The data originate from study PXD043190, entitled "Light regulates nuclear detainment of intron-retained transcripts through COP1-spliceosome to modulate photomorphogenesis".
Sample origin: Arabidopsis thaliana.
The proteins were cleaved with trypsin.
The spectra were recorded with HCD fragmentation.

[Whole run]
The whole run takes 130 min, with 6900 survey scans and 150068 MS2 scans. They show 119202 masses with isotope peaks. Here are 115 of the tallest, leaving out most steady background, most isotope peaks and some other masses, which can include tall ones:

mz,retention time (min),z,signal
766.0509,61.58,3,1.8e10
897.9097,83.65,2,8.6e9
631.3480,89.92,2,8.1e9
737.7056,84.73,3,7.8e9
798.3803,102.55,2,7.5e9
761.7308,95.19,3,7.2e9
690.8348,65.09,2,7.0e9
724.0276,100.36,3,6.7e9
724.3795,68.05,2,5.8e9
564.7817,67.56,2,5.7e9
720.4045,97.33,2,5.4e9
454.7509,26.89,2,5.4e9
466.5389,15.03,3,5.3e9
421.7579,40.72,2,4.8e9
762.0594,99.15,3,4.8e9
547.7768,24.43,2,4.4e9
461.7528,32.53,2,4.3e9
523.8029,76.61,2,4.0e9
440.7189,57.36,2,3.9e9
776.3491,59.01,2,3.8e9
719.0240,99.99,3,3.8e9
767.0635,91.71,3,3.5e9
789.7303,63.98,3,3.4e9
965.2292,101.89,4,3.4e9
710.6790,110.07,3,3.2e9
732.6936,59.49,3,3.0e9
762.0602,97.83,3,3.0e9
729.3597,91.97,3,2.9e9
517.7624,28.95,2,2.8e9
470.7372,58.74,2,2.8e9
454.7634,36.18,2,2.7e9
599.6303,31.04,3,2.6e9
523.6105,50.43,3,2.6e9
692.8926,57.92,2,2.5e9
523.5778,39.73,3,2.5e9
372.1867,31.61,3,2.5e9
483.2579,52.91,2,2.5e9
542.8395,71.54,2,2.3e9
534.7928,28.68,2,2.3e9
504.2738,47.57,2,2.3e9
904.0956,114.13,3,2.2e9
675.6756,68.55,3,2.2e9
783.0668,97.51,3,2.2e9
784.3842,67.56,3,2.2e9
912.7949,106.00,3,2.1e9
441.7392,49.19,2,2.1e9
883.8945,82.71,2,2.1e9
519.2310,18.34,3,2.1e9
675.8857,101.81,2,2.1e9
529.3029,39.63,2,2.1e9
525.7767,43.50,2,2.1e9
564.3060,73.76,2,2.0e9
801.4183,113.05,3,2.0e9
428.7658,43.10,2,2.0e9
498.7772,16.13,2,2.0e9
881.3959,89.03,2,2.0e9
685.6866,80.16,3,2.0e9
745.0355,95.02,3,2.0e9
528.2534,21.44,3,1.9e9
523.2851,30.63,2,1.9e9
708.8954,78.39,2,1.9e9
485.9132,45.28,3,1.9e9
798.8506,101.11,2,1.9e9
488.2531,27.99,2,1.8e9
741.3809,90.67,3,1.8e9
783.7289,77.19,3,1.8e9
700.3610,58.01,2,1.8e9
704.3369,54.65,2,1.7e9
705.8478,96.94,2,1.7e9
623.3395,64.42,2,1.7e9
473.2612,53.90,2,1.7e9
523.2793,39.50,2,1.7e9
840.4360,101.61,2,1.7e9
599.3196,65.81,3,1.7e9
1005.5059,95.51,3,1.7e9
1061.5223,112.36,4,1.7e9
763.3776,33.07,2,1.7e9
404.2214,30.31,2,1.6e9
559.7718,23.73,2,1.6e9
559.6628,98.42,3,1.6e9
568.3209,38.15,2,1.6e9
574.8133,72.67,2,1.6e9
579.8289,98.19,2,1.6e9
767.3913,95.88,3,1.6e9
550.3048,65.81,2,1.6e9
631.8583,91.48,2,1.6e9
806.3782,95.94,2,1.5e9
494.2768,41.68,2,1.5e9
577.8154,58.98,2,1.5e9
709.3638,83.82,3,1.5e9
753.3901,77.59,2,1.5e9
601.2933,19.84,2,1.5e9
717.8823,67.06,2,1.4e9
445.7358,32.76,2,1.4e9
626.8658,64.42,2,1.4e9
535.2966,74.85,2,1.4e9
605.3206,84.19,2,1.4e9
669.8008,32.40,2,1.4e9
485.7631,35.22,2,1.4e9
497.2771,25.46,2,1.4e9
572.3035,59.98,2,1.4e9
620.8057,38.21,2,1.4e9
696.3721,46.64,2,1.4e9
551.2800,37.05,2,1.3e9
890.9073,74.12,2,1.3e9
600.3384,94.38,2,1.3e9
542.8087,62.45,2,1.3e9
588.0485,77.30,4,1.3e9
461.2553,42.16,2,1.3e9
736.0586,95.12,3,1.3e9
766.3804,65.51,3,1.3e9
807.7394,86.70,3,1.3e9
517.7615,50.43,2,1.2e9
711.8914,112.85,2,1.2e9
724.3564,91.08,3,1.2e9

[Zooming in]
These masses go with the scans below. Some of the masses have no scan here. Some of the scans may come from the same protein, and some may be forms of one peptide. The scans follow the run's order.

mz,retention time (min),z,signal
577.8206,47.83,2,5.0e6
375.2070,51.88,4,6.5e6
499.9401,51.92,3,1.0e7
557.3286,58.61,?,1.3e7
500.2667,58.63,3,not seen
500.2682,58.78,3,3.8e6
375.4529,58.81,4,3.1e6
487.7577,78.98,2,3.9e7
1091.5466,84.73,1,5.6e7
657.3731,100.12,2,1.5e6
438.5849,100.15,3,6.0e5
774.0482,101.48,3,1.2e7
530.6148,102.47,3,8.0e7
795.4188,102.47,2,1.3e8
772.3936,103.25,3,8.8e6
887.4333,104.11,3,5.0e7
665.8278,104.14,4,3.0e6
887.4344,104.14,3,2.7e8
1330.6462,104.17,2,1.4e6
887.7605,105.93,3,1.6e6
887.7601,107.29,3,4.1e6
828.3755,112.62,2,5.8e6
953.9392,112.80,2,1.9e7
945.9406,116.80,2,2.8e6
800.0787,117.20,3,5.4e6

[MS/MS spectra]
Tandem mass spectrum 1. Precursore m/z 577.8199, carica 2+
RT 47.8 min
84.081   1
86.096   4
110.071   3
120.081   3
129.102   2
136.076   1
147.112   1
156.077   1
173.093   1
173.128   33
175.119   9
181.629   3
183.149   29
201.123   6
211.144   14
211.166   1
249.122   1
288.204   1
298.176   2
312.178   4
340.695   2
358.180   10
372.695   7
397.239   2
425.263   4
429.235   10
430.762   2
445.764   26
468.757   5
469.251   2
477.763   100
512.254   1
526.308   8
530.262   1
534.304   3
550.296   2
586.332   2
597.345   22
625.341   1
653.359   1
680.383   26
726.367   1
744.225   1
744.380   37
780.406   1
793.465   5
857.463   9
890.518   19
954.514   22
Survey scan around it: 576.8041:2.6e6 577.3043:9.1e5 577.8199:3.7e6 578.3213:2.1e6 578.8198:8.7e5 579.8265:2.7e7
Peptide candidates:
1. SLPIM(ox)ATLHR (almost certain, 99%)
Assigned peaks:
175.119 y1 +R
312.178 y2 +H
425.263 y3 +L
526.308 y4 +T
597.345 y5 +A
744.380 y6 +M(ox)
372.695 y6²⁺
857.463 y7 +I
429.235 y7²⁺
954.514 y8 +P
477.763 y8²⁺
534.304 y9²⁺ +L
201.123 b2 +SL
298.176 b3 +P
680.383 y6-CH4SO
726.367 y6-H2O
340.695 y6-CH4SO²⁺
793.465 y7-CH4SO
397.239 y7-CH4SO²⁺
890.518 y8-CH4SO
445.764 y8-CH4SO²⁺
468.757 y8-H2O²⁺
469.251 y8-NH3²⁺
173.128 a2
173.093 int(AT)
183.149 int(LP-CO)
211.144 int(LP)
358.180 int(PIM(ox))
530.262 int(PIM(ox)AT)
86.096 immonium L/I
110.071 immonium H

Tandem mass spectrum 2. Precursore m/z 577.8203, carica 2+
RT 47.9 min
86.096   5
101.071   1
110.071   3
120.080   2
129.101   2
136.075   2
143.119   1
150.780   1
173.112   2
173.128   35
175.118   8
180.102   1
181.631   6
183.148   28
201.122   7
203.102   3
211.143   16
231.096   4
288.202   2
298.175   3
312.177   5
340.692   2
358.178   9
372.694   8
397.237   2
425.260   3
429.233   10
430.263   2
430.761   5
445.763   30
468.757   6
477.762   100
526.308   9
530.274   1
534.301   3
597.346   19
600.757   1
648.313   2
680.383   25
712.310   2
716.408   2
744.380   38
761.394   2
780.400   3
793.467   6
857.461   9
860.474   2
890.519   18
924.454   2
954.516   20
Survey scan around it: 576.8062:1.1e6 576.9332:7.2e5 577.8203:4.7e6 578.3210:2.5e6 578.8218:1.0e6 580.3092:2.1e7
The same precursor as scan 1 and at about the same time. Recurring here: scan 1's y5, y6, y6²⁺, y7, y7²⁺, y8, y8²⁺ and y9²⁺.
Peptide candidates:
1. SLPIM(ox)ATLHR (almost certain, 99%)
Assigned peaks:
175.118 y1 +R
312.177 y2 +H
425.260 y3 +L
526.308 y4 +T
597.346 y5 +A
744.380 y6 +M(ox)
372.694 y6²⁺
857.461 y7 +I
429.233 y7²⁺
954.516 y8 +P
477.762 y8²⁺
534.301 y9²⁺ +L
201.122 b2 +SL
298.175 b3 +P
680.383 y6-CH4SO
340.692 y6-CH4SO²⁺
793.467 y7-CH4SO
397.237 y7-CH4SO²⁺
890.519 y8-CH4SO
445.763 y8-CH4SO²⁺
468.757 y8-H2O²⁺
173.128 a2
183.148 int(LP-CO)
211.143 int(LP)
358.178 int(PIM(ox))
86.096 immonium L/I
110.071 immonium H

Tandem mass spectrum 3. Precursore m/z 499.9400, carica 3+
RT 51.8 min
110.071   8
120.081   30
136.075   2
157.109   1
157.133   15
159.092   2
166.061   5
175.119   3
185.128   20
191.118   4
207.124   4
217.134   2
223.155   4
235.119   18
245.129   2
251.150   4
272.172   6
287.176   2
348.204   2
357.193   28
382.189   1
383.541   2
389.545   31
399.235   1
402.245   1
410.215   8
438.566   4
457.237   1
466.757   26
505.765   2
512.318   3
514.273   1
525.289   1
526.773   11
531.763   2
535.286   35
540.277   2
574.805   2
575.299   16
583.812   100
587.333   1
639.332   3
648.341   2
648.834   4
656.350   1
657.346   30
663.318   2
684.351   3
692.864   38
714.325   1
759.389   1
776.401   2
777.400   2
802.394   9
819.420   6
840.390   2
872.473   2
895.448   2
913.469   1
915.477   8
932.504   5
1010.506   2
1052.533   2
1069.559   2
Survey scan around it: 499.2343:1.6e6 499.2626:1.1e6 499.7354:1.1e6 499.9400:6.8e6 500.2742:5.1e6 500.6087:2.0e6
Peptide candidates:
1. IAFPHLYNNRPR (almost certain, 99%)
Assigned peaks:
175.119 y1 +R
272.172 y2 +P
819.420 y6
410.215 y6²⁺
932.504 y7 +L
466.757 y7²⁺
1069.559 y8 +H
535.286 y8²⁺
583.812 y9²⁺ +P
389.545 y9³⁺
657.346 y10²⁺ +F
438.566 y10³⁺
692.864 y11²⁺ +A
185.128 b2 +IA
157.109 y1-H2O
525.289 y4-NH3
639.332 y5-NH3
802.394 y6-NH3
915.477 y7-NH3
575.299 y9-NH3²⁺
648.834 y10-NH3²⁺
684.351 y11-NH3²⁺
1052.533 b9-H2O
526.773 b9-H2O²⁺
157.133 a2
207.124 int(PH-CO)
217.134 int(FP-CO)
223.155 int(HL-CO)
235.119 int(PH)
245.129 int(FP)
251.150 int(HL)
348.204 int(PHL)
382.189 int(FPH)
110.071 immonium H
120.081 immonium F
136.075 immonium Y

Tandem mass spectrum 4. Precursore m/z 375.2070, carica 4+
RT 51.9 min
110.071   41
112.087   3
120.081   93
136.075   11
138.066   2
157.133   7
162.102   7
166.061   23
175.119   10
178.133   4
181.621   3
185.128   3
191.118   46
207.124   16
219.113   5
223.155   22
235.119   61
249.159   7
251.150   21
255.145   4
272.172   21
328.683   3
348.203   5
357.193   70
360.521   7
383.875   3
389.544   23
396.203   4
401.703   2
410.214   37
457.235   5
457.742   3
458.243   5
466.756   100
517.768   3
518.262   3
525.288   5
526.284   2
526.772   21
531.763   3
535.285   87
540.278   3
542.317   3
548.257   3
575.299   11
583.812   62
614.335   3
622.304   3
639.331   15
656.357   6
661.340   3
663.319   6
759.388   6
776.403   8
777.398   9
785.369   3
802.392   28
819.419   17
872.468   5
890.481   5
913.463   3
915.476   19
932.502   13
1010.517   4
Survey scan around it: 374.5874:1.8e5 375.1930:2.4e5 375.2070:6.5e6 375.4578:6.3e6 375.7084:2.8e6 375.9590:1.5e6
Same neutral mass as scan 3, at another charge and at about the same time. Recurring here: that scan's y2, y6, y6²⁺, y7, y7²⁺, y8²⁺, y9²⁺ and y9³⁺.
Peptide candidates:
1. IAFPHLYNNRPR (almost certain, 99%)
Assigned peaks:
175.119 y1 +R
272.172 y2 +P
542.317 y4 +NR
656.357 y5 +N
328.683 y5²⁺
819.419 y6 +Y
410.214 y6²⁺
932.502 y7 +L
466.756 y7²⁺
535.285 y8²⁺ +H
357.193 y8³⁺
583.812 y9²⁺ +P
389.544 y9³⁺
185.128 b2 +IA
255.145 y2-NH3
525.288 y4-NH3
639.331 y5-NH3
802.392 y6-NH3
401.703 y6-NH3²⁺
915.476 y7-NH3
458.243 y7-NH3²⁺
575.299 y9-NH3²⁺
526.772 b9-H2O²⁺
157.133 a2
191.118 int(AF-CO)
207.124 int(PH-CO)
219.113 int(AF)
223.155 int(HL-CO)
235.119 int(PH)
251.150 int(HL)
348.203 int(PHL)
548.257 int(YNNR)
110.071 immonium H
112.087 immonium R-NH3
120.081 immonium F
136.075 immonium Y

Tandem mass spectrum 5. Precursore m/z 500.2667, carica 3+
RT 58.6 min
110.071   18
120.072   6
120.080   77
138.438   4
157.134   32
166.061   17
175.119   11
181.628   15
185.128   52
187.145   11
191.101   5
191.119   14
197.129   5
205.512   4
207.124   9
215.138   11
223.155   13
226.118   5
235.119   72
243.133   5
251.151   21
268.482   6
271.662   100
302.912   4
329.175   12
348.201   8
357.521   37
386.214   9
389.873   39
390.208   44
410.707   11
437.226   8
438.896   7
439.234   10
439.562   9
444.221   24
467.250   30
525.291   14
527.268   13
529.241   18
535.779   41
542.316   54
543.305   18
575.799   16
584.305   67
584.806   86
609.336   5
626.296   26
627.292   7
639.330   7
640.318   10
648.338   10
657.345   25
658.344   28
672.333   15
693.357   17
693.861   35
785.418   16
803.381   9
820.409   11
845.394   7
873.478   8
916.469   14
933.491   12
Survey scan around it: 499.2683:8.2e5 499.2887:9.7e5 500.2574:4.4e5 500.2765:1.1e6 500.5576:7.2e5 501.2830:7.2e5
Against scan 4, this peptide measures about 0.98 Da heavier. The peaks in common include scan 4's b2, y1 and y4. Shifted by that mass, divided by the ion's charge: scan 4's y5 to 657.345, y5²⁺ to 329.175, y6 to 820.409, y6²⁺ to 410.707, y7 to 933.491.
Peptide candidates:
1. IAFPHLYN(deam)NRPR (almost certain, 99%)
Assigned peaks:
175.119 y1 +R
542.316 y4 +NRP
271.662 y4²⁺
657.345 y5 +N(deam)
329.175 y5²⁺
820.409 y6 +Y
410.707 y6²⁺
933.491 y7 +L
467.250 y7²⁺
535.779 y8²⁺ +H
584.305 y9²⁺ +P
389.873 y9³⁺
438.896 y10³⁺ +F
693.357 y11²⁺ +A
185.128 b2 +IA
525.291 y4-NH3
640.318 y5-NH3
803.381 y6-NH3
916.469 y7-NH3
157.134 a2
207.124 int(PH-CO)
223.155 int(HL-CO)
235.119 int(PH)
251.151 int(HL)
348.201 int(PHL)
529.241 int(HLYN(deam))
626.296 int(PHLYN(deam))
110.071 immonium H
120.080 immonium F
390.208 y9³⁺ 13C
439.234 y10³⁺ 13C
584.806 y9²⁺ 13C

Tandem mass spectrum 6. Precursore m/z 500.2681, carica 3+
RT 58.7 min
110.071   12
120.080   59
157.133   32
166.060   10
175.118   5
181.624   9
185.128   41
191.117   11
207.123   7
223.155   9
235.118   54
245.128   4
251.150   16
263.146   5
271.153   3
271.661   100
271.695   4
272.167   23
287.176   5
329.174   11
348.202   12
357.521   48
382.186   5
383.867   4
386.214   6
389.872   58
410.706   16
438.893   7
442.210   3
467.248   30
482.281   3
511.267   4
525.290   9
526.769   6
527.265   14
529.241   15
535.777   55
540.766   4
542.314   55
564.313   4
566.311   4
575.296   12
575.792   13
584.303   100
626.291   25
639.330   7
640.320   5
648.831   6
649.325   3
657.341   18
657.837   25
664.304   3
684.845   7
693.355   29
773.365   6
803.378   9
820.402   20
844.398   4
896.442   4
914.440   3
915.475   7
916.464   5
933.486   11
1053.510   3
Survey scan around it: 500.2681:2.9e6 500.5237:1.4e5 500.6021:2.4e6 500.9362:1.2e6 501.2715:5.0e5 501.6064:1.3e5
Same precursor as scan 5 and at about the same time. The peaks in common include that scan's y6²⁺, y7, y7²⁺, y8²⁺, y9²⁺, y9³⁺, y10³⁺ and y11²⁺.
Peptide candidates:
1. IAFPHLYN(deam)NRPR (almost certain, 99%)
Assigned peaks:
175.118 y1 +R
542.314 y4 +NRP
271.661 y4²⁺
657.341 y5 +N(deam)
329.174 y5²⁺
820.402 y6 +Y
410.706 y6²⁺
933.486 y7 +L
467.248 y7²⁺
535.777 y8²⁺ +H
584.303 y9²⁺ +P
389.872 y9³⁺
657.837 y10²⁺ +F
438.893 y10³⁺
693.355 y11²⁺ +A
185.128 b2 +IA
566.311 b5 +FPH
525.290 y4-NH3
263.146 y4-NH3²⁺
640.320 y5-NH3
803.378 y6-NH3
916.464 y7-NH3
575.792 y9-NH3²⁺
649.325 y10-NH3²⁺
684.845 y11-NH3²⁺
1053.510 b9-H2O
527.265 b9-H2O²⁺
157.133 a2
207.123 int(PH-CO)
223.155 int(HL-CO)
235.118 int(PH)
245.128 int(FP)
251.150 int(HL)
271.153 int(NR)
348.202 int(PHL)
382.186 int(FPH)
511.267 int(PHLY)
529.241 int(HLYN(deam))
626.291 int(PHLYN(deam))
110.071 immonium H
120.080 immonium F

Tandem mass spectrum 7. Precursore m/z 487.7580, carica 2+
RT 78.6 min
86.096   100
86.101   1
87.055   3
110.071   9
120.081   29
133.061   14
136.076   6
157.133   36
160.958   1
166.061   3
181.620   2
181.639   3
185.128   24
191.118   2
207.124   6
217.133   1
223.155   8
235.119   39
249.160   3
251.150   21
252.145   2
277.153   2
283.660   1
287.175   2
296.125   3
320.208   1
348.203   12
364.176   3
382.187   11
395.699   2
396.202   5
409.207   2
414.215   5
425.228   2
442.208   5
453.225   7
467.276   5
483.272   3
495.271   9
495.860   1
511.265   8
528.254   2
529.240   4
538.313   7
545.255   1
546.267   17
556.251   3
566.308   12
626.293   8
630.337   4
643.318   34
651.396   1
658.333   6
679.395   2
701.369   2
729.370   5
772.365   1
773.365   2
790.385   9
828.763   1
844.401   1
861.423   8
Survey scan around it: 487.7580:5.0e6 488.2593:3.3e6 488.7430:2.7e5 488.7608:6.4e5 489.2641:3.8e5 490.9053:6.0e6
Relative to scan 3, this peptide measures about 523.30 Da lighter. Shared peaks include that scan's b2. Shifted by that mass, divided by the ion's charge: scan 3's y6 to 296.125 (y2 here), y7 to 409.207 (y3 here), y8 to 546.267 (y4 here), y10²⁺ to 395.699 (y6²⁺ here).
Peptide candidates:
1. IAFPHLYN (almost certain, 99%)
Assigned peaks:
133.061 y1 +N
296.125 y2 +Y
409.207 y3 +L
546.267 y4 +H
643.318 y5 +P
790.385 y6 +F
395.699 y6²⁺
861.423 y7 +A
185.128 b2 +IA
566.308 b5 +FPH
283.660 b5²⁺
679.395 b6 +L
528.254 y4-H2O
529.240 y4-NH3
626.293 y5-NH3
773.365 y6-NH3
844.401 y7-NH3
157.133 a2
538.313 a5
651.396 a6
207.124 int(PH-CO)
223.155 int(HL-CO)
235.119 int(PH)
249.160 int(LY-CO)
251.150 int(HL)
277.153 int(LY)
348.203 int(PHL)
382.187 int(FPH)
414.215 int(HLY)
453.225 int(AFPH)
495.271 int(FPHL)
511.265 int(PHLY)
86.096 immonium L/I
87.055 immonium N
110.071 immonium H
120.081 immonium F
136.076 immonium Y

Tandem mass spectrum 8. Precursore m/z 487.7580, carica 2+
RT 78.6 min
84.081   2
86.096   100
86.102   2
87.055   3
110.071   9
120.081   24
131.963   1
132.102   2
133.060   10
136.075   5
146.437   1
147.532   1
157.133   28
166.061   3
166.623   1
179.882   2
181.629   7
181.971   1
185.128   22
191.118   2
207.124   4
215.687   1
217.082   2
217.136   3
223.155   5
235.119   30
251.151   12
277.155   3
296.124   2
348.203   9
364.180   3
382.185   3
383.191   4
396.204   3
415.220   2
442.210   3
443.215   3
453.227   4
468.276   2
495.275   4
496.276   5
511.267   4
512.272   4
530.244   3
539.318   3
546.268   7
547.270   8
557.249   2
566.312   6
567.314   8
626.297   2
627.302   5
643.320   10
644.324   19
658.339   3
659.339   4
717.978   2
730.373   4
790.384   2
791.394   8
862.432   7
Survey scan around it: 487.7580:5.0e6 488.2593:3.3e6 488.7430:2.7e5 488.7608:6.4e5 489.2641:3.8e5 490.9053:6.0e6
Same precursor as scan 7 and at about the same time. The peaks in common include that scan's b2, b5, y1, y2, y4, y5 and y6.
Peptide candidates:
1. IAFPHLYN (almost certain, 99%)
Assigned peaks:
133.060 y1 +N
296.124 y2 +Y
546.268 y4 +HL
643.320 y5 +P
790.384 y6 +F
185.128 b2 +IA
566.312 b5 +FPH
626.297 y5-NH3
157.133 a2
207.124 int(PH-CO)
223.155 int(HL-CO)
235.119 int(PH)
251.151 int(HL)
277.155 int(LY)
348.203 int(PHL)
382.185 int(FPH)
453.227 int(AFPH)
495.275 int(FPHL)
511.267 int(PHLY)
86.096 immonium L/I
87.055 immonium N
110.071 immonium H
120.081 immonium F
136.075 immonium Y

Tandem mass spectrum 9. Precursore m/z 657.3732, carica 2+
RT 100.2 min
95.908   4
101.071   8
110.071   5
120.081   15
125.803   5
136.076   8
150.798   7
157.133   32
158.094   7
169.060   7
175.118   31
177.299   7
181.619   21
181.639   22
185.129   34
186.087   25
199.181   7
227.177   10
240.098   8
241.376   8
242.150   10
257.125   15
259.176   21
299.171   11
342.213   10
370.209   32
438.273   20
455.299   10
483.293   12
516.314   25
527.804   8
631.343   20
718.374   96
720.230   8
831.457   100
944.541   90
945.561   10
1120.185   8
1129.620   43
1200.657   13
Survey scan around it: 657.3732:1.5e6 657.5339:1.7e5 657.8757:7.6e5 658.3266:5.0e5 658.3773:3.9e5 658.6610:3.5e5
Peptide candidates:
1. LAGQLLSDLIDR (almost certain, 99%)
Assigned peaks:
175.118 y1 +R
516.314 y4 +LID
631.343 y5 +D
718.374 y6 +S
831.457 y7 +L
944.541 y8 +L
1129.620 y10 +GQ
1200.657 y11 +A
185.129 b2 +LA
242.150 b3 +G
370.209 b4 +Q
483.293 b5 +L
158.094 y1-NH3
527.804 y9-H2O²⁺
157.133 a2
342.213 a4
455.299 a5
186.087 int(GQ)
199.181 int(LL-CO)
227.177 int(LL)
257.125 int(AGQ)
299.171 int(GQL)
101.071 immonium Q

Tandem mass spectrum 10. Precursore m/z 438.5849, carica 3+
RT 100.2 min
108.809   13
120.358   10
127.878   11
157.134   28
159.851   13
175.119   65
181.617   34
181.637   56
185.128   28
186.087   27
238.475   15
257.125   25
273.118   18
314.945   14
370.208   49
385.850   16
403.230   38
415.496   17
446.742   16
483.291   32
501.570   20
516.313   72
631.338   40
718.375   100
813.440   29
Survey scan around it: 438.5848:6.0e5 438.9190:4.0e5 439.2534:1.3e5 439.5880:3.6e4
The same neutral mass as scan 9, at another charge and at about the same time. Shared peaks include scan 9's b2, b4, b5, y1, y4, y5 and y6.
Peptide candidates:
1. LAGQLLSDLIDR (almost certain, 99%)
Assigned peaks:
175.119 y1 +R
403.230 y3 +ID
516.313 y4 +L
631.338 y5 +D
718.375 y6 +S
185.128 b2 +LA
370.208 b4 +GQ
483.291 b5 +L
273.118 y2-NH3
813.440 y7-H2O
157.134 a2
186.087 int(GQ)
257.125 int(AGQ)

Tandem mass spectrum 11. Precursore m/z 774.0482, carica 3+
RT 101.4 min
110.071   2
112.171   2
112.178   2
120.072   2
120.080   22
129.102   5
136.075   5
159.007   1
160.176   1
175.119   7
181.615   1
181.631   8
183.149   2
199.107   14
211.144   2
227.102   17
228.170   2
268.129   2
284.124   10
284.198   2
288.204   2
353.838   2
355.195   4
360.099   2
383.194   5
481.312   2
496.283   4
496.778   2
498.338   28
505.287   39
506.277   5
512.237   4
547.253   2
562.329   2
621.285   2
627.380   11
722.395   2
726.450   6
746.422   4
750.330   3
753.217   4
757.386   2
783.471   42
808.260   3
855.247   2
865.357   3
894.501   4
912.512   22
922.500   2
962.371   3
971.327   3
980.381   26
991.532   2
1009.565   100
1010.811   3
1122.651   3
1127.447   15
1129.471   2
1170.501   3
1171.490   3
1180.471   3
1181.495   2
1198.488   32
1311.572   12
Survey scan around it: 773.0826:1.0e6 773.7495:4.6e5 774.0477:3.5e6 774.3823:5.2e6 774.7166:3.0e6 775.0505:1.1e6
Peptide candidates:
1. KVYDDEDDFALPEGVEPLLR (almost certain, 99%)
Assigned peaks:
175.119 y1 +R
288.204 y2 +L
498.338 y4 +PL
627.380 y5 +E
726.450 y6 +V
783.471 y7 +G
912.512 y8 +E
1009.565 y9 +P
505.287 y9²⁺
1122.651 y10 +L
228.170 b2 +KV
621.285 b5 +YDD
750.330 b6 +E
865.357 b7 +D
980.381 b8 +D
1127.447 b9 +F
1198.488 b10 +A
1311.572 b11 +L
481.312 y4-NH3
894.501 y8-H2O
496.283 y9-H2O²⁺
496.778 y9-NH3²⁺
211.144 b2-NH3
962.371 b8-H2O
1180.471 b10-H2O
199.107 int(PE-CO)
227.102 int(PE)
284.124 int(PEG)
383.194 int(PEGV)
512.237 int(PEGVE)
120.080 immonium F
136.075 immonium Y

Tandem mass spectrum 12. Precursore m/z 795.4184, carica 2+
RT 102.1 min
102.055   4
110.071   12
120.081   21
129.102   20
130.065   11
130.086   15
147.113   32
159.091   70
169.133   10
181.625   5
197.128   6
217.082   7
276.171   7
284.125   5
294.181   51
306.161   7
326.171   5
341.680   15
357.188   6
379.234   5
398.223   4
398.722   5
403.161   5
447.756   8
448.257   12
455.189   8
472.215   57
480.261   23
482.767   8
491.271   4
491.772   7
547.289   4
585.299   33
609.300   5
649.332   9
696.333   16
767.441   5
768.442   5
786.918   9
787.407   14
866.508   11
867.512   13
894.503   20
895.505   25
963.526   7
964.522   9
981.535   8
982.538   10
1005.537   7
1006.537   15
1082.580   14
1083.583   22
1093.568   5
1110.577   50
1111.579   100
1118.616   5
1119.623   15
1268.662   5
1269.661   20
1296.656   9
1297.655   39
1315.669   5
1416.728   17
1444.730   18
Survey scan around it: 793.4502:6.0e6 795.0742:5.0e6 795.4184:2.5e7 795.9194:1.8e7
Peptide candidates:
1. RAEDIPLVSEWFK (almost certain, 99%)
Assigned peaks:
147.113 y1 +K
294.181 y2 +F
480.261 y3 +W
609.300 y4 +E
696.333 y5 +S
1005.537 y8 +PLV
1118.616 y9 +I
357.188 b3 +RAE
472.215 b4 +D
585.299 b5 +I
341.680 b6²⁺ +P
398.223 b7²⁺ +L
894.503 b8 +V
447.756 b8²⁺
981.535 b9 +S
491.271 b9²⁺
1110.577 b10 +E
1296.656 b11 +W
129.102 y1-H2O
130.086 y1-NH3
276.171 y2-H2O
455.189 b4-NH3
963.526 b9-H2O
866.508 a8
1082.580 a10
1268.662 a11
217.082 int(SE)
326.171 int(DIP)
403.161 int(SEW)
102.055 immonium E
120.081 immonium F
159.091 immonium W
982.538 b9 13C

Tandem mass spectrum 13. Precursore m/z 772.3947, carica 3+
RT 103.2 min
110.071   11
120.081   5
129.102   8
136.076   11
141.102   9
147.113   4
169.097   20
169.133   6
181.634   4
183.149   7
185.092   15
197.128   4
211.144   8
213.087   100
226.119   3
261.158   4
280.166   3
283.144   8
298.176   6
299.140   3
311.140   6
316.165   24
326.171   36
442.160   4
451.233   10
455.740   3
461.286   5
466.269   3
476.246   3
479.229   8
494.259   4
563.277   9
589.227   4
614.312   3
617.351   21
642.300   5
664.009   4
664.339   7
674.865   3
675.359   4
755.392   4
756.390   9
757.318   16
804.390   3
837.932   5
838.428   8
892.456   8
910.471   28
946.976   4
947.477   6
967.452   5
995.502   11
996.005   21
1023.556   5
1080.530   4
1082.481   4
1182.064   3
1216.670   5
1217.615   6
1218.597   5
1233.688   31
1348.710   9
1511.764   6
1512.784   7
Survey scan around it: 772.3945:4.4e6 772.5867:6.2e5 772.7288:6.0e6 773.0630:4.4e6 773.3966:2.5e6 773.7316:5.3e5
Peptide candidates:
1. PDLPAFYYDPLIHPISNTNK (almost certain, 99%)
Assigned peaks:
147.113 y1 +K
261.158 y2 +N
476.246 y4 +NT
563.277 y5 +S
910.471 y8 +HPI
455.740 y8²⁺
1023.556 y9 +I
1233.688 y11 +PL
617.351 y11²⁺
1348.710 y12 +D
674.865 y12²⁺
1511.764 y13 +Y
756.390 y13²⁺
837.932 y14²⁺ +Y
946.976 y16²⁺ +AF
995.502 y17²⁺ +P
664.009 y17³⁺
213.087 b2 +PD
326.171 b3 +L
494.259 b5 +PA
804.390 b7 +FY
967.452 b8 +Y
1082.481 b9 +D
129.102 y1-H2O
892.456 y8-H2O
1216.670 y11-NH3
185.092 a2
298.176 a3
141.102 int(PA-CO)
169.097 int(PA)
183.149 int(LP-CO)
211.144 int(LP)
283.144 int(FY-CO)
311.140 int(FY)
316.165 int(PAF)
442.160 int(YYD)
461.286 int(PLIH)
479.229 int(PAFY)
589.227 int(FYYD)
757.318 int(PAFYYD)
110.071 immonium H
120.081 immonium F
136.076 immonium Y
664.339 y17³⁺ 13C
838.428 y14²⁺ 13C
947.477 y16²⁺ 13C
996.005 y17²⁺ 13C

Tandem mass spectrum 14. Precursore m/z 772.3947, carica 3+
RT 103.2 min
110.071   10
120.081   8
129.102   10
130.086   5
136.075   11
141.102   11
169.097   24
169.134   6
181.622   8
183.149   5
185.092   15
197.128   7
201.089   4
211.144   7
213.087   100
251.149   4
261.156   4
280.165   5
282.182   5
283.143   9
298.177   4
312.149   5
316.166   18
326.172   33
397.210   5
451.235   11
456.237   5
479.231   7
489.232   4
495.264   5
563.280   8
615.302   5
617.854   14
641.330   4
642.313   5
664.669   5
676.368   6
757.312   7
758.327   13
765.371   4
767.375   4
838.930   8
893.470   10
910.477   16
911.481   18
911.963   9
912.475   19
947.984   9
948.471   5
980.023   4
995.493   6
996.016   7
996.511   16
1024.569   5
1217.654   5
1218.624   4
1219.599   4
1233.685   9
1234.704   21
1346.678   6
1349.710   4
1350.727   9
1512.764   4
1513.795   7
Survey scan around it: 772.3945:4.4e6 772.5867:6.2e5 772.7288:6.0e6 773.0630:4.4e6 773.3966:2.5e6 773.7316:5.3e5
The same precursor as scan 13 and at about the same time. Recurring here: that scan's b2, b3, y2, y5, y8 and y11.
Peptide candidates:
1. PDLPAFYYDPLIHPISNTNK (highly likely, 90%)
Assigned peaks:
261.156 y2 +NK
563.280 y5 +SNT
676.368 y6 +I
910.477 y8 +HP
1233.685 y11 +PLI
213.087 b2 +PD
326.172 b3 +L
641.330 b6 +PAF
129.102 y1-H2O
130.086 y1-NH3
185.092 a2
298.177 a3
141.102 int(PA-CO)
169.097 int(PA)
183.149 int(LP-CO)
211.144 int(LP)
251.149 int(IH)
282.182 int(LPA)
316.166 int(PAF)
397.210 int(DLPA)
479.231 int(PAFY)
489.232 int(YDPL)
110.071 immonium H
120.081 immonium F
136.075 immonium Y
911.481 y8 13C

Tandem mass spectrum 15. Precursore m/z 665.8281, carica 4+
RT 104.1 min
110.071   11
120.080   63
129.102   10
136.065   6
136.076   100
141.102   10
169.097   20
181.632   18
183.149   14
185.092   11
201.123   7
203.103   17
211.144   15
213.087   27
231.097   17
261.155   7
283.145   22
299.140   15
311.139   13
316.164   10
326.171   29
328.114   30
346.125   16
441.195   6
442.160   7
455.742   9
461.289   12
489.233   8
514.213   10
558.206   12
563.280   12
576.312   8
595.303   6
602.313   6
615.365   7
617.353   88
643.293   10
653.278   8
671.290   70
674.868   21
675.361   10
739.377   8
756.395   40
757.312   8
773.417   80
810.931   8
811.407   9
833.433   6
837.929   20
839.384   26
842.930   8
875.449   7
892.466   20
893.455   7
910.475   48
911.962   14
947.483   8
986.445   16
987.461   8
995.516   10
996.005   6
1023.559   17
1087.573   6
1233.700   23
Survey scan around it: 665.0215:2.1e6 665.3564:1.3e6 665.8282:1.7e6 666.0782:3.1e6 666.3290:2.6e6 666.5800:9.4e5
Compared with scan 13, the neutral mass is about 345.12 Da heavier. Recurring here: scan 13's y8²⁺, y9, y11, y11²⁺, y12²⁺, y13²⁺, y14²⁺ and y17²⁺. Shifted by that mass: that scan's b2 to 558.206 (b5 here), b3 to 671.290 (b6 here), b5 to 839.384 (b8 here).
Peptide candidates:
1. TEDPDLPAFYYDPLIHPISNTNK (almost certain, 99%)
Assigned peaks:
261.155 y2 +NK
563.280 y5 +SNT
773.417 y7 +PI
910.475 y8 +H
455.742 y8²⁺
1023.559 y9 +I
1233.700 y11 +PL
617.353 y11²⁺
674.868 y12²⁺ +D
756.395 y13²⁺ +Y
837.929 y14²⁺ +Y
995.516 y17²⁺ +PAF
231.097 b2 +TE
346.125 b3 +D
558.206 b5 +PD
671.290 b6 +L
839.384 b8 +PA
986.445 b9 +F
129.102 y1-H2O
892.466 y8-H2O
893.455 y8-NH3
213.087 b2-H2O
328.114 b3-H2O
653.278 b6-H2O
203.103 a2
643.293 a6
141.102 int(PA-CO)
169.097 int(PA)
183.149 int(LP-CO)
201.123 int(IS)
211.144 int(LP)
283.145 int(FY-CO)
311.139 int(FY)
316.164 int(PAF)
326.171 int(PDL)
442.160 int(YYD)
461.289 int(PLIH)
489.233 int(YDPL)
110.071 immonium H
120.080 immonium F
136.076 immonium Y

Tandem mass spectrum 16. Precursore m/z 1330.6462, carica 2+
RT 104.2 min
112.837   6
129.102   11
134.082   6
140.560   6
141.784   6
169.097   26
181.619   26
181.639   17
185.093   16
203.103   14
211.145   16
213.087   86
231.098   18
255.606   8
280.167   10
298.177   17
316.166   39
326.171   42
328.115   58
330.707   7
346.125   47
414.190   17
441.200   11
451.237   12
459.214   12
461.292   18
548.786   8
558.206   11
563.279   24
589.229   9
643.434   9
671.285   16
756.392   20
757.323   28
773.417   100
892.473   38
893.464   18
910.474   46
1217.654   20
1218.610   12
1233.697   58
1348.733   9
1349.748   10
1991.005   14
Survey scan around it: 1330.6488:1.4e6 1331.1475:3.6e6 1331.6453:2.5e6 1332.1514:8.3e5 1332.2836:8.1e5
Same neutral mass as scan 15, in a different charge state and at about the same time. Recurring here: scan 15's b3, b5, b6, y5, y7, y8, y11 and y13²⁺.
Peptide candidates:
1. TEDPDLPAFYYDPLIHPISNTNK (highly likely, 90%)
Assigned peaks:
563.279 y5
773.417 y7 +PI
910.474 y8 +H
1233.697 y11 +PLI
1348.733 y12 +D
756.392 y13²⁺ +Y
231.098 b2 +TE
346.125 b3 +D
558.206 b5 +PD
671.285 b6 +L
129.102 y1-H2O
892.473 y8-H2O
213.087 b2-H2O
328.115 b3-H2O
203.103 a2
169.097 int(PA)
211.145 int(LP)
280.167 int(PIS-H2O)
298.177 int(PIS)
316.166 int(PAF)
326.171 int(PDL)
441.200 int(DPDL)
589.229 int(FYYD)
757.323 int(PAFYYD)
1349.748 y12 13C

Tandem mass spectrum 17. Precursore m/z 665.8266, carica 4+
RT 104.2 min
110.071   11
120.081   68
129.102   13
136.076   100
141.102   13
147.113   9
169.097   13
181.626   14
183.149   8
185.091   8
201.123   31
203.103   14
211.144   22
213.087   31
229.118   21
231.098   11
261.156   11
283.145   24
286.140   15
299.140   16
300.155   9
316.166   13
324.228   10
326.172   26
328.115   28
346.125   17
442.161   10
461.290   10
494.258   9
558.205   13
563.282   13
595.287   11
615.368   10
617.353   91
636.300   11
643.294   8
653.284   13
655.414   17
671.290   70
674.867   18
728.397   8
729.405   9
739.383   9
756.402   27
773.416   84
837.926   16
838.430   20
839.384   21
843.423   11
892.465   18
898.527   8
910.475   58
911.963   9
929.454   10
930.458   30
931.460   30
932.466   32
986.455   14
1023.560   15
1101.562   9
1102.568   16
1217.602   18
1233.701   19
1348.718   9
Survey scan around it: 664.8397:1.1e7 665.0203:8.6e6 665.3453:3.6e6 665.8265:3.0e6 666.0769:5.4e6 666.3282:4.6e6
The same neutral mass as scan 16, at another charge and at about the same time. Recurring here: that scan's b5, b6, y5, y7, y8, y11, y12 and y13²⁺.
Peptide candidates:
1. TEDPDLPAFYYDPLIHPISNTNK (almost certain, 99%)
Assigned peaks:
147.113 y1 +K
261.156 y2 +N
563.282 y5 +SNT
773.416 y7 +PI
910.475 y8 +H
1023.560 y9 +I
1233.701 y11 +PL
617.353 y11²⁺
1348.718 y12 +D
674.867 y12²⁺
756.402 y13²⁺ +Y
837.926 y14²⁺ +Y
231.098 b2 +TE
346.125 b3 +D
558.205 b5 +PD
671.290 b6 +L
839.384 b8 +PA
986.455 b9 +F
129.102 y1-H2O
892.465 y8-H2O
213.087 b2-H2O
328.115 b3-H2O
653.284 b6-H2O
203.103 a2
643.294 a6
141.102 int(PA-CO)
169.097 int(PA)
183.149 int(LP-CO)
201.123 int(IS)
211.144 int(LP)
229.118 int(DL)
316.166 int(PAF)
324.228 int(PLI)
326.172 int(PDL)
442.161 int(YYD)
461.290 int(PLIH)
494.258 int(PDLPA)
110.071 immonium H
120.081 immonium F
136.076 immonium Y
838.430 y14²⁺ 13C

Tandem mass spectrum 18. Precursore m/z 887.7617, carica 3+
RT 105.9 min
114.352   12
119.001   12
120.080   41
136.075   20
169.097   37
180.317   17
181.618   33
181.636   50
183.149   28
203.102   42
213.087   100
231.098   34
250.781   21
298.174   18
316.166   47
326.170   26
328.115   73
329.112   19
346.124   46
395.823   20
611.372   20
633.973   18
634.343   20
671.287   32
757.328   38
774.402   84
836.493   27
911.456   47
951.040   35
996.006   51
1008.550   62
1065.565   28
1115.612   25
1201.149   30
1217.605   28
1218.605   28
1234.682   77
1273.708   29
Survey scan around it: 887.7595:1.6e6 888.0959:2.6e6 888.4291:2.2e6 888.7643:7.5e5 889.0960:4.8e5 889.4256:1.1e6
Relative to scan 15, the neutral mass is about 0.98 Da heavier. Recurring here: that scan's b2, b3 and b6. Moved by the same mass, divided by the ion's charge: scan 15's y7 to 774.402, y8 to 911.456, y11 to 1234.682, y17²⁺ to 996.006.
Peptide candidates:
1. TEDPDLPAFYYDPLIHPISNTN(deam)K (about even, 50%)
2. TEDPDLPAFYYDPLIHPISN(deam)TNK (less likely, 30%)
The fragments leave the site open.
Assigned peaks for the first candidate:
774.402 y7
911.456 y8 +H
1234.682 y11 +PLI
996.006 y17²⁺
231.098 b2 +TE
346.124 b3 +D
671.287 b6 +PDL
213.087 b2-H2O
328.115 b3-H2O
203.102 a2
169.097 int(PA)
298.174 int(PIS)
316.166 int(PAF)
326.170 int(PDL)
120.080 immonium F
136.075 immonium Y

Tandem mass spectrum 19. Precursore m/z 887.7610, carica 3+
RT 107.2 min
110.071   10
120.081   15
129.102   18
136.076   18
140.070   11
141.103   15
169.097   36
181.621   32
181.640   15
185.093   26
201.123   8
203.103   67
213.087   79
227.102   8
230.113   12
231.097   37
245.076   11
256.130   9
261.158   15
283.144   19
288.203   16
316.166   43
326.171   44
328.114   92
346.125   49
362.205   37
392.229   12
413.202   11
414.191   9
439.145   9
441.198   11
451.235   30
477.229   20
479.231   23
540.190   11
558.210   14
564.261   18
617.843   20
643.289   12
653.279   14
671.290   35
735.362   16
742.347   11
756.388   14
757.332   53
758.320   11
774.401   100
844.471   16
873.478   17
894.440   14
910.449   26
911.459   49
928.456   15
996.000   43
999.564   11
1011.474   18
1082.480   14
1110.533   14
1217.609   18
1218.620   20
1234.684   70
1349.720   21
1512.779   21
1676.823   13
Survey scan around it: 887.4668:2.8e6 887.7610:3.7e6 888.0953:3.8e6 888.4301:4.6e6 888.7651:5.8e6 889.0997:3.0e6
Against scan 15, this peptide measures about 0.98 Da heavier. Shared peaks include scan 15's b2, b3, b5, b6 and y2. Shifted by that mass, divided by the ion's charge: scan 15's y5 to 564.261, y7 to 774.401, y8 to 911.459, y11 to 1234.684, y11²⁺ to 617.843.
Peptide candidates:
1. TEDPDLPAFYYDPLIHPISN(deam)TNK (almost certain, 98%)
Assigned peaks:
261.158 y2 +NK
362.205 y3 +T
477.229 y4 +N(deam)
564.261 y5 +S
774.401 y7 +PI
911.459 y8 +H
1234.684 y11 +PLI
617.843 y11²⁺
1349.720 y12 +D
1512.779 y13 +Y
996.000 y17²⁺
231.097 b2 +TE
346.125 b3 +D
558.210 b5 +PD
671.290 b6 +L
129.102 y1-H2O
230.113 y4-H2O²⁺
756.388 y7-H2O
894.440 y8-NH3
213.087 b2-H2O
328.114 b3-H2O
540.190 b5-H2O
653.279 b6-H2O
203.103 a2
141.103 int(PA-CO)
169.097 int(PA)
201.123 int(IS)
245.076 int(ED)
316.166 int(PAF)
326.171 int(PDL)
413.202 int(PISN(deam))
441.198 int(DPDL)
479.231 int(PAFY)
110.071 immonium H
120.081 immonium F
136.076 immonium Y

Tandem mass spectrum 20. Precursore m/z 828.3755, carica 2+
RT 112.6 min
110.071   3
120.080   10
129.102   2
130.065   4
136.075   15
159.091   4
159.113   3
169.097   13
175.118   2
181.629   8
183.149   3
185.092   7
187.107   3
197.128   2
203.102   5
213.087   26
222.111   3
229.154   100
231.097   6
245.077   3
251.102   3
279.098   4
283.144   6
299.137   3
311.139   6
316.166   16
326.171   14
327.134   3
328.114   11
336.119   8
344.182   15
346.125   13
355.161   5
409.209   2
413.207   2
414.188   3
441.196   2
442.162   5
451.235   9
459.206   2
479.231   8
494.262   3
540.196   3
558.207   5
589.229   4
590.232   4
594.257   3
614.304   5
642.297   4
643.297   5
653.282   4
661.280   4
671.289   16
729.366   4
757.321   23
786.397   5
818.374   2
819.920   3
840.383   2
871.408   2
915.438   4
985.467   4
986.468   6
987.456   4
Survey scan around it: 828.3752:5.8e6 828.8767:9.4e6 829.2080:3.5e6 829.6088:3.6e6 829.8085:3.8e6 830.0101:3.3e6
Against scan 17, the neutral mass is about 1004.54 Da lighter. Shared peaks include scan 17's b2, b3, b5 and b6. Shifted by that mass: scan 17's y11 to 229.154 (y2 here), y12 to 344.182 (y3 here).
Peptide candidates:
1. TEDPDLPAFYYDPL (highly likely, 90%)
Assigned peaks:
229.154 y2 +PL
344.182 y3 +D
985.467 y8
231.097 b2 +TE
346.125 b3 +D
558.207 b5 +PD
671.289 b6 +L
326.171 y3-H2O
213.087 b2-H2O
328.114 b3-H2O
540.196 b5-H2O
653.282 b6-H2O
203.102 a2
643.297 a6
169.097 int(PA)
245.077 int(ED)
251.102 int(YD-CO)
279.098 int(YD)
283.144 int(FY-CO)
299.137 int(YY-CO)
311.139 int(FY)
316.166 int(PAF)
327.134 int(YY)
441.196 int(DPDL)
442.162 int(YYD)
479.231 int(PAFY)
494.262 int(PDLPA)
589.229 int(FYYD)
642.297 int(PAFYY)
757.321 int(PAFYYD)
120.080 immonium F
136.075 immonium Y

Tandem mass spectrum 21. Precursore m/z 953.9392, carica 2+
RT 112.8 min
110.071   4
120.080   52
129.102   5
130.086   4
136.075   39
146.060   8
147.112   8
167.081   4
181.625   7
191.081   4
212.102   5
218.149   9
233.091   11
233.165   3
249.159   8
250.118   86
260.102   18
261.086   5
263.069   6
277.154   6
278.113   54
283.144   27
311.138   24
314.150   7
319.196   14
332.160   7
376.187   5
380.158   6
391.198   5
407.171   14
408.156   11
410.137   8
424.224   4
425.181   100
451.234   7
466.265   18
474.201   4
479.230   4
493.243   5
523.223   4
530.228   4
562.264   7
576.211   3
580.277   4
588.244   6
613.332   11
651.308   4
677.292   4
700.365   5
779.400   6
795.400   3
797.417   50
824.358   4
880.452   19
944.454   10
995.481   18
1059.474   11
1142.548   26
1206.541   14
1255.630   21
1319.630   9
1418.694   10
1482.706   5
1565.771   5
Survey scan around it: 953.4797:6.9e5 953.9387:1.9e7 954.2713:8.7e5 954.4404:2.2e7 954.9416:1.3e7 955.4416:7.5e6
Peptide candidates:
1. NYFYLFDM(ox)PSFFTAK (almost certain, 99%)
Assigned peaks:
147.112 y1 +K
218.149 y2 +A
319.196 y3 +T
466.265 y4 +F
613.332 y5 +F
700.365 y6 +S
797.417 y7 +P
944.454 y8 +M(ox)
1059.474 y9 +D
1206.541 y10 +F
1319.630 y11 +L
1482.706 y12 +Y
278.113 b2 +NY
425.181 b3 +F
588.244 b4 +Y
129.102 y1-H2O
130.086 y1-NH3
779.400 y7-H2O
880.452 y8-CH4SO
995.481 y9-CH4SO
1142.548 y10-CH4SO
1255.630 y11-CH4SO
651.308 y11-H2O²⁺
1418.694 y12-CH4SO
1565.771 y13-CH4SO
260.102 b2-H2O
261.086 b2-NH3
407.171 b3-H2O
408.156 b3-NH3
250.118 a2
249.159 int(YL-CO)
263.069 int(DM(ox))
277.154 int(YL)
283.144 int(YF-CO)
311.138 int(YF)
314.150 int(PSF-H2O)
332.160 int(PSF)
376.187 int(LFD)
410.137 int(FDM(ox))
424.224 int(FYL)
474.201 int(YFY)
479.230 int(PSFF)
523.223 int(LFDM(ox))
580.277 int(PSFFT)
120.080 immonium F
136.075 immonium Y

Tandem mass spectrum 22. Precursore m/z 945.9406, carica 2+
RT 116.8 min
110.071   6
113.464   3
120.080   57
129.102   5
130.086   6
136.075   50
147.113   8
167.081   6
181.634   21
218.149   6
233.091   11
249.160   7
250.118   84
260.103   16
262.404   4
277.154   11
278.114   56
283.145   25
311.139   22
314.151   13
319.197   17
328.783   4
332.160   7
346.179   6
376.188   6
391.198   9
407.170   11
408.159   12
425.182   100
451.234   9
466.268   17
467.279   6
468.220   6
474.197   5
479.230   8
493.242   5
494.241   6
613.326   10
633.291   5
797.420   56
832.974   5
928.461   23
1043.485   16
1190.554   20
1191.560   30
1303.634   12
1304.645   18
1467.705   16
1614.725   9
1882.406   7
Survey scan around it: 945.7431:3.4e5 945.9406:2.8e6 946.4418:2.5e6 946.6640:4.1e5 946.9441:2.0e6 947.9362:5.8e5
Against scan 21, this peptide measures about 16.00 Da lighter. The peaks in common include scan 21's b2, b3, y1, y2, y3, y4, y5 and y7. Shifted by that mass: scan 21's y8 to 928.461, y9 to 1043.485, y10 to 1190.554, y11 to 1303.634.
Peptide candidates:
1. NYFYLFDMPSFFTAK (almost certain, 99%)
Assigned peaks:
147.113 y1 +K
218.149 y2 +A
319.197 y3 +T
466.268 y4 +F
613.326 y5 +F
797.420 y7 +PS
928.461 y8 +M
1043.485 y9 +D
1190.554 y10 +F
1303.634 y11 +L
278.114 b2 +NY
425.182 b3 +F
129.102 y1-H2O
130.086 y1-NH3
260.103 b2-H2O
407.170 b3-H2O
408.159 b3-NH3
250.118 a2
249.160 int(YL-CO)
277.154 int(YL)
283.145 int(YF-CO)
311.139 int(YF)
314.151 int(PSF-H2O)
332.160 int(PSF)
376.188 int(LFD)
479.230 int(PSFF)
120.080 immonium F
136.075 immonium Y
1304.645 y11 13C

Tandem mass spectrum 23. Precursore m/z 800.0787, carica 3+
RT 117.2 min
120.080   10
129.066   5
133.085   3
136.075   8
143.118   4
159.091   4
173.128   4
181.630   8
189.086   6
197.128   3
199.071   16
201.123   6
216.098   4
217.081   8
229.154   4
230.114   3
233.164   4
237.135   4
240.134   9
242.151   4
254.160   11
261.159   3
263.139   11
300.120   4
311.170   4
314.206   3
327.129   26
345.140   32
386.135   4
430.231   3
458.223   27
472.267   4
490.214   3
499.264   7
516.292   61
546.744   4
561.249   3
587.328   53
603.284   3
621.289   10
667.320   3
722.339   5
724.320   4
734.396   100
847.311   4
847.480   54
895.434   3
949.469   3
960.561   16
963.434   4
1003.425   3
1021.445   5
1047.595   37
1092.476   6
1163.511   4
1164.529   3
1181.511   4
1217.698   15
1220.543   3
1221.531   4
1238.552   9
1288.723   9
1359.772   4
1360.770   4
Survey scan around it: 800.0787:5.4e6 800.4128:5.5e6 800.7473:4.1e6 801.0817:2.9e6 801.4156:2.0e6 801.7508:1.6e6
Peptide candidates:
1. DTQLYTDTTAAGISLLFAPRPF (almost certain, 99%)
Assigned peaks:
263.139 y2 +PF
516.292 y4 +PR
587.328 y5 +A
734.396 y6 +F
847.480 y7 +L
960.561 y8 +L
1047.595 y9 +S
1217.698 y11 +GI
1288.723 y12 +A
1359.772 y13 +A
217.081 b2 +DT
345.140 b3 +Q
458.223 b4 +L
621.289 b5 +Y
722.339 b6 +T
1238.552 b12
499.264 y4-NH3
472.267 y8-NH3²⁺
199.071 b2-H2O
327.129 b3-H2O
603.284 b5-H2O
1021.445 b9-H2O
1092.476 b10-H2O
1163.511 b11-H2O
1220.543 b12-H2O
1221.531 b12-NH3
189.086 a2
430.231 a4
129.066 int(AG)
173.128 int(IS-CO)
201.123 int(IS)
230.114 int(TQ)
233.164 int(LF-CO)
242.151 int(QL)
254.160 int(PR)
261.159 int(LF)
314.206 int(ISL)
120.080 immonium F
136.075 immonium Y
1360.770 y13 13C

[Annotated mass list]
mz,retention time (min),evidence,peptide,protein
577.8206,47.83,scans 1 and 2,SLPIM(ox)ATLHR,PRP8A
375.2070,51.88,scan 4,IAFPHLYNNRPR,PRP8A
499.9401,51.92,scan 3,IAFPHLYNNRPR,PRP8A
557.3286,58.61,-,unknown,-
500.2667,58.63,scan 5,IAFPHLYN(deam)NRPR,PRP8A
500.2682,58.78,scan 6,IAFPHLYN(deam)NRPR,PRP8A
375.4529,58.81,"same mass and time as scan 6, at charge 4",IAFPHLYN(deam)NRPR,PRP8A
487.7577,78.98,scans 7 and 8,IAFPHLYN,PRP8A
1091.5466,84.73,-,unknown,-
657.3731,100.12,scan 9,LAGQLLSDLIDR,PRP8A
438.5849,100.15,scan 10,LAGQLLSDLIDR,PRP8A
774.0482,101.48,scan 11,KVYDDEDDFALPEGVEPLLR,PRP8A
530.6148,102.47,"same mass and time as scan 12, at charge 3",RAEDIPLVSEWFK,PRP8A
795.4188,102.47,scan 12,RAEDIPLVSEWFK,PRP8A
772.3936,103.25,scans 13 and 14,PDLPAFYYDPLIHPISNTNK,PRP8A
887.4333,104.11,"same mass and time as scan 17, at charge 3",TEDPDLPAFYYDPLIHPISNTNK,PRP8A
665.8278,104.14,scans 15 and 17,TEDPDLPAFYYDPLIHPISNTNK,PRP8A
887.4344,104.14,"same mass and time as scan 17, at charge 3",TEDPDLPAFYYDPLIHPISNTNK,PRP8A
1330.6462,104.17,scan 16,TEDPDLPAFYYDPLIHPISNTNK,PRP8A
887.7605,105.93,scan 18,TEDPDLPAFYYDPLIHPISNTN(deam)K (site uncertain),PRP8A
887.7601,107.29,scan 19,TEDPDLPAFYYDPLIHPISN(deam)TNK,PRP8A
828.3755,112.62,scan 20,TEDPDLPAFYYDPL,PRP8A (or a close relative)
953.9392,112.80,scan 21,NYFYLFDM(ox)PSFFTAK,PRP8A (or a close relative)
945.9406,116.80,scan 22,NYFYLFDMPSFFTAK,PRP8A (or a close relative)
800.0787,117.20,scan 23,DTQLYTDTTAAGISLLFAPRPF,PRP8A

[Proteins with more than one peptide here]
- Scans 1, 2, 3, 4, 5, 6, 7, 8, 9, 10, 11, 12, 13, 14, 15, 16, 17, 18, 19, 20, 21, 22 and 23: 11 peptides of Pre-mRNA-processing-splicing factor 8A (PRP8A, Q9SSD2). These scans cover residues 254-290, 337-348, 365-387, 393-434 and 443-455 of its 2359 residues. 2 of the peptides could also come from a close relative.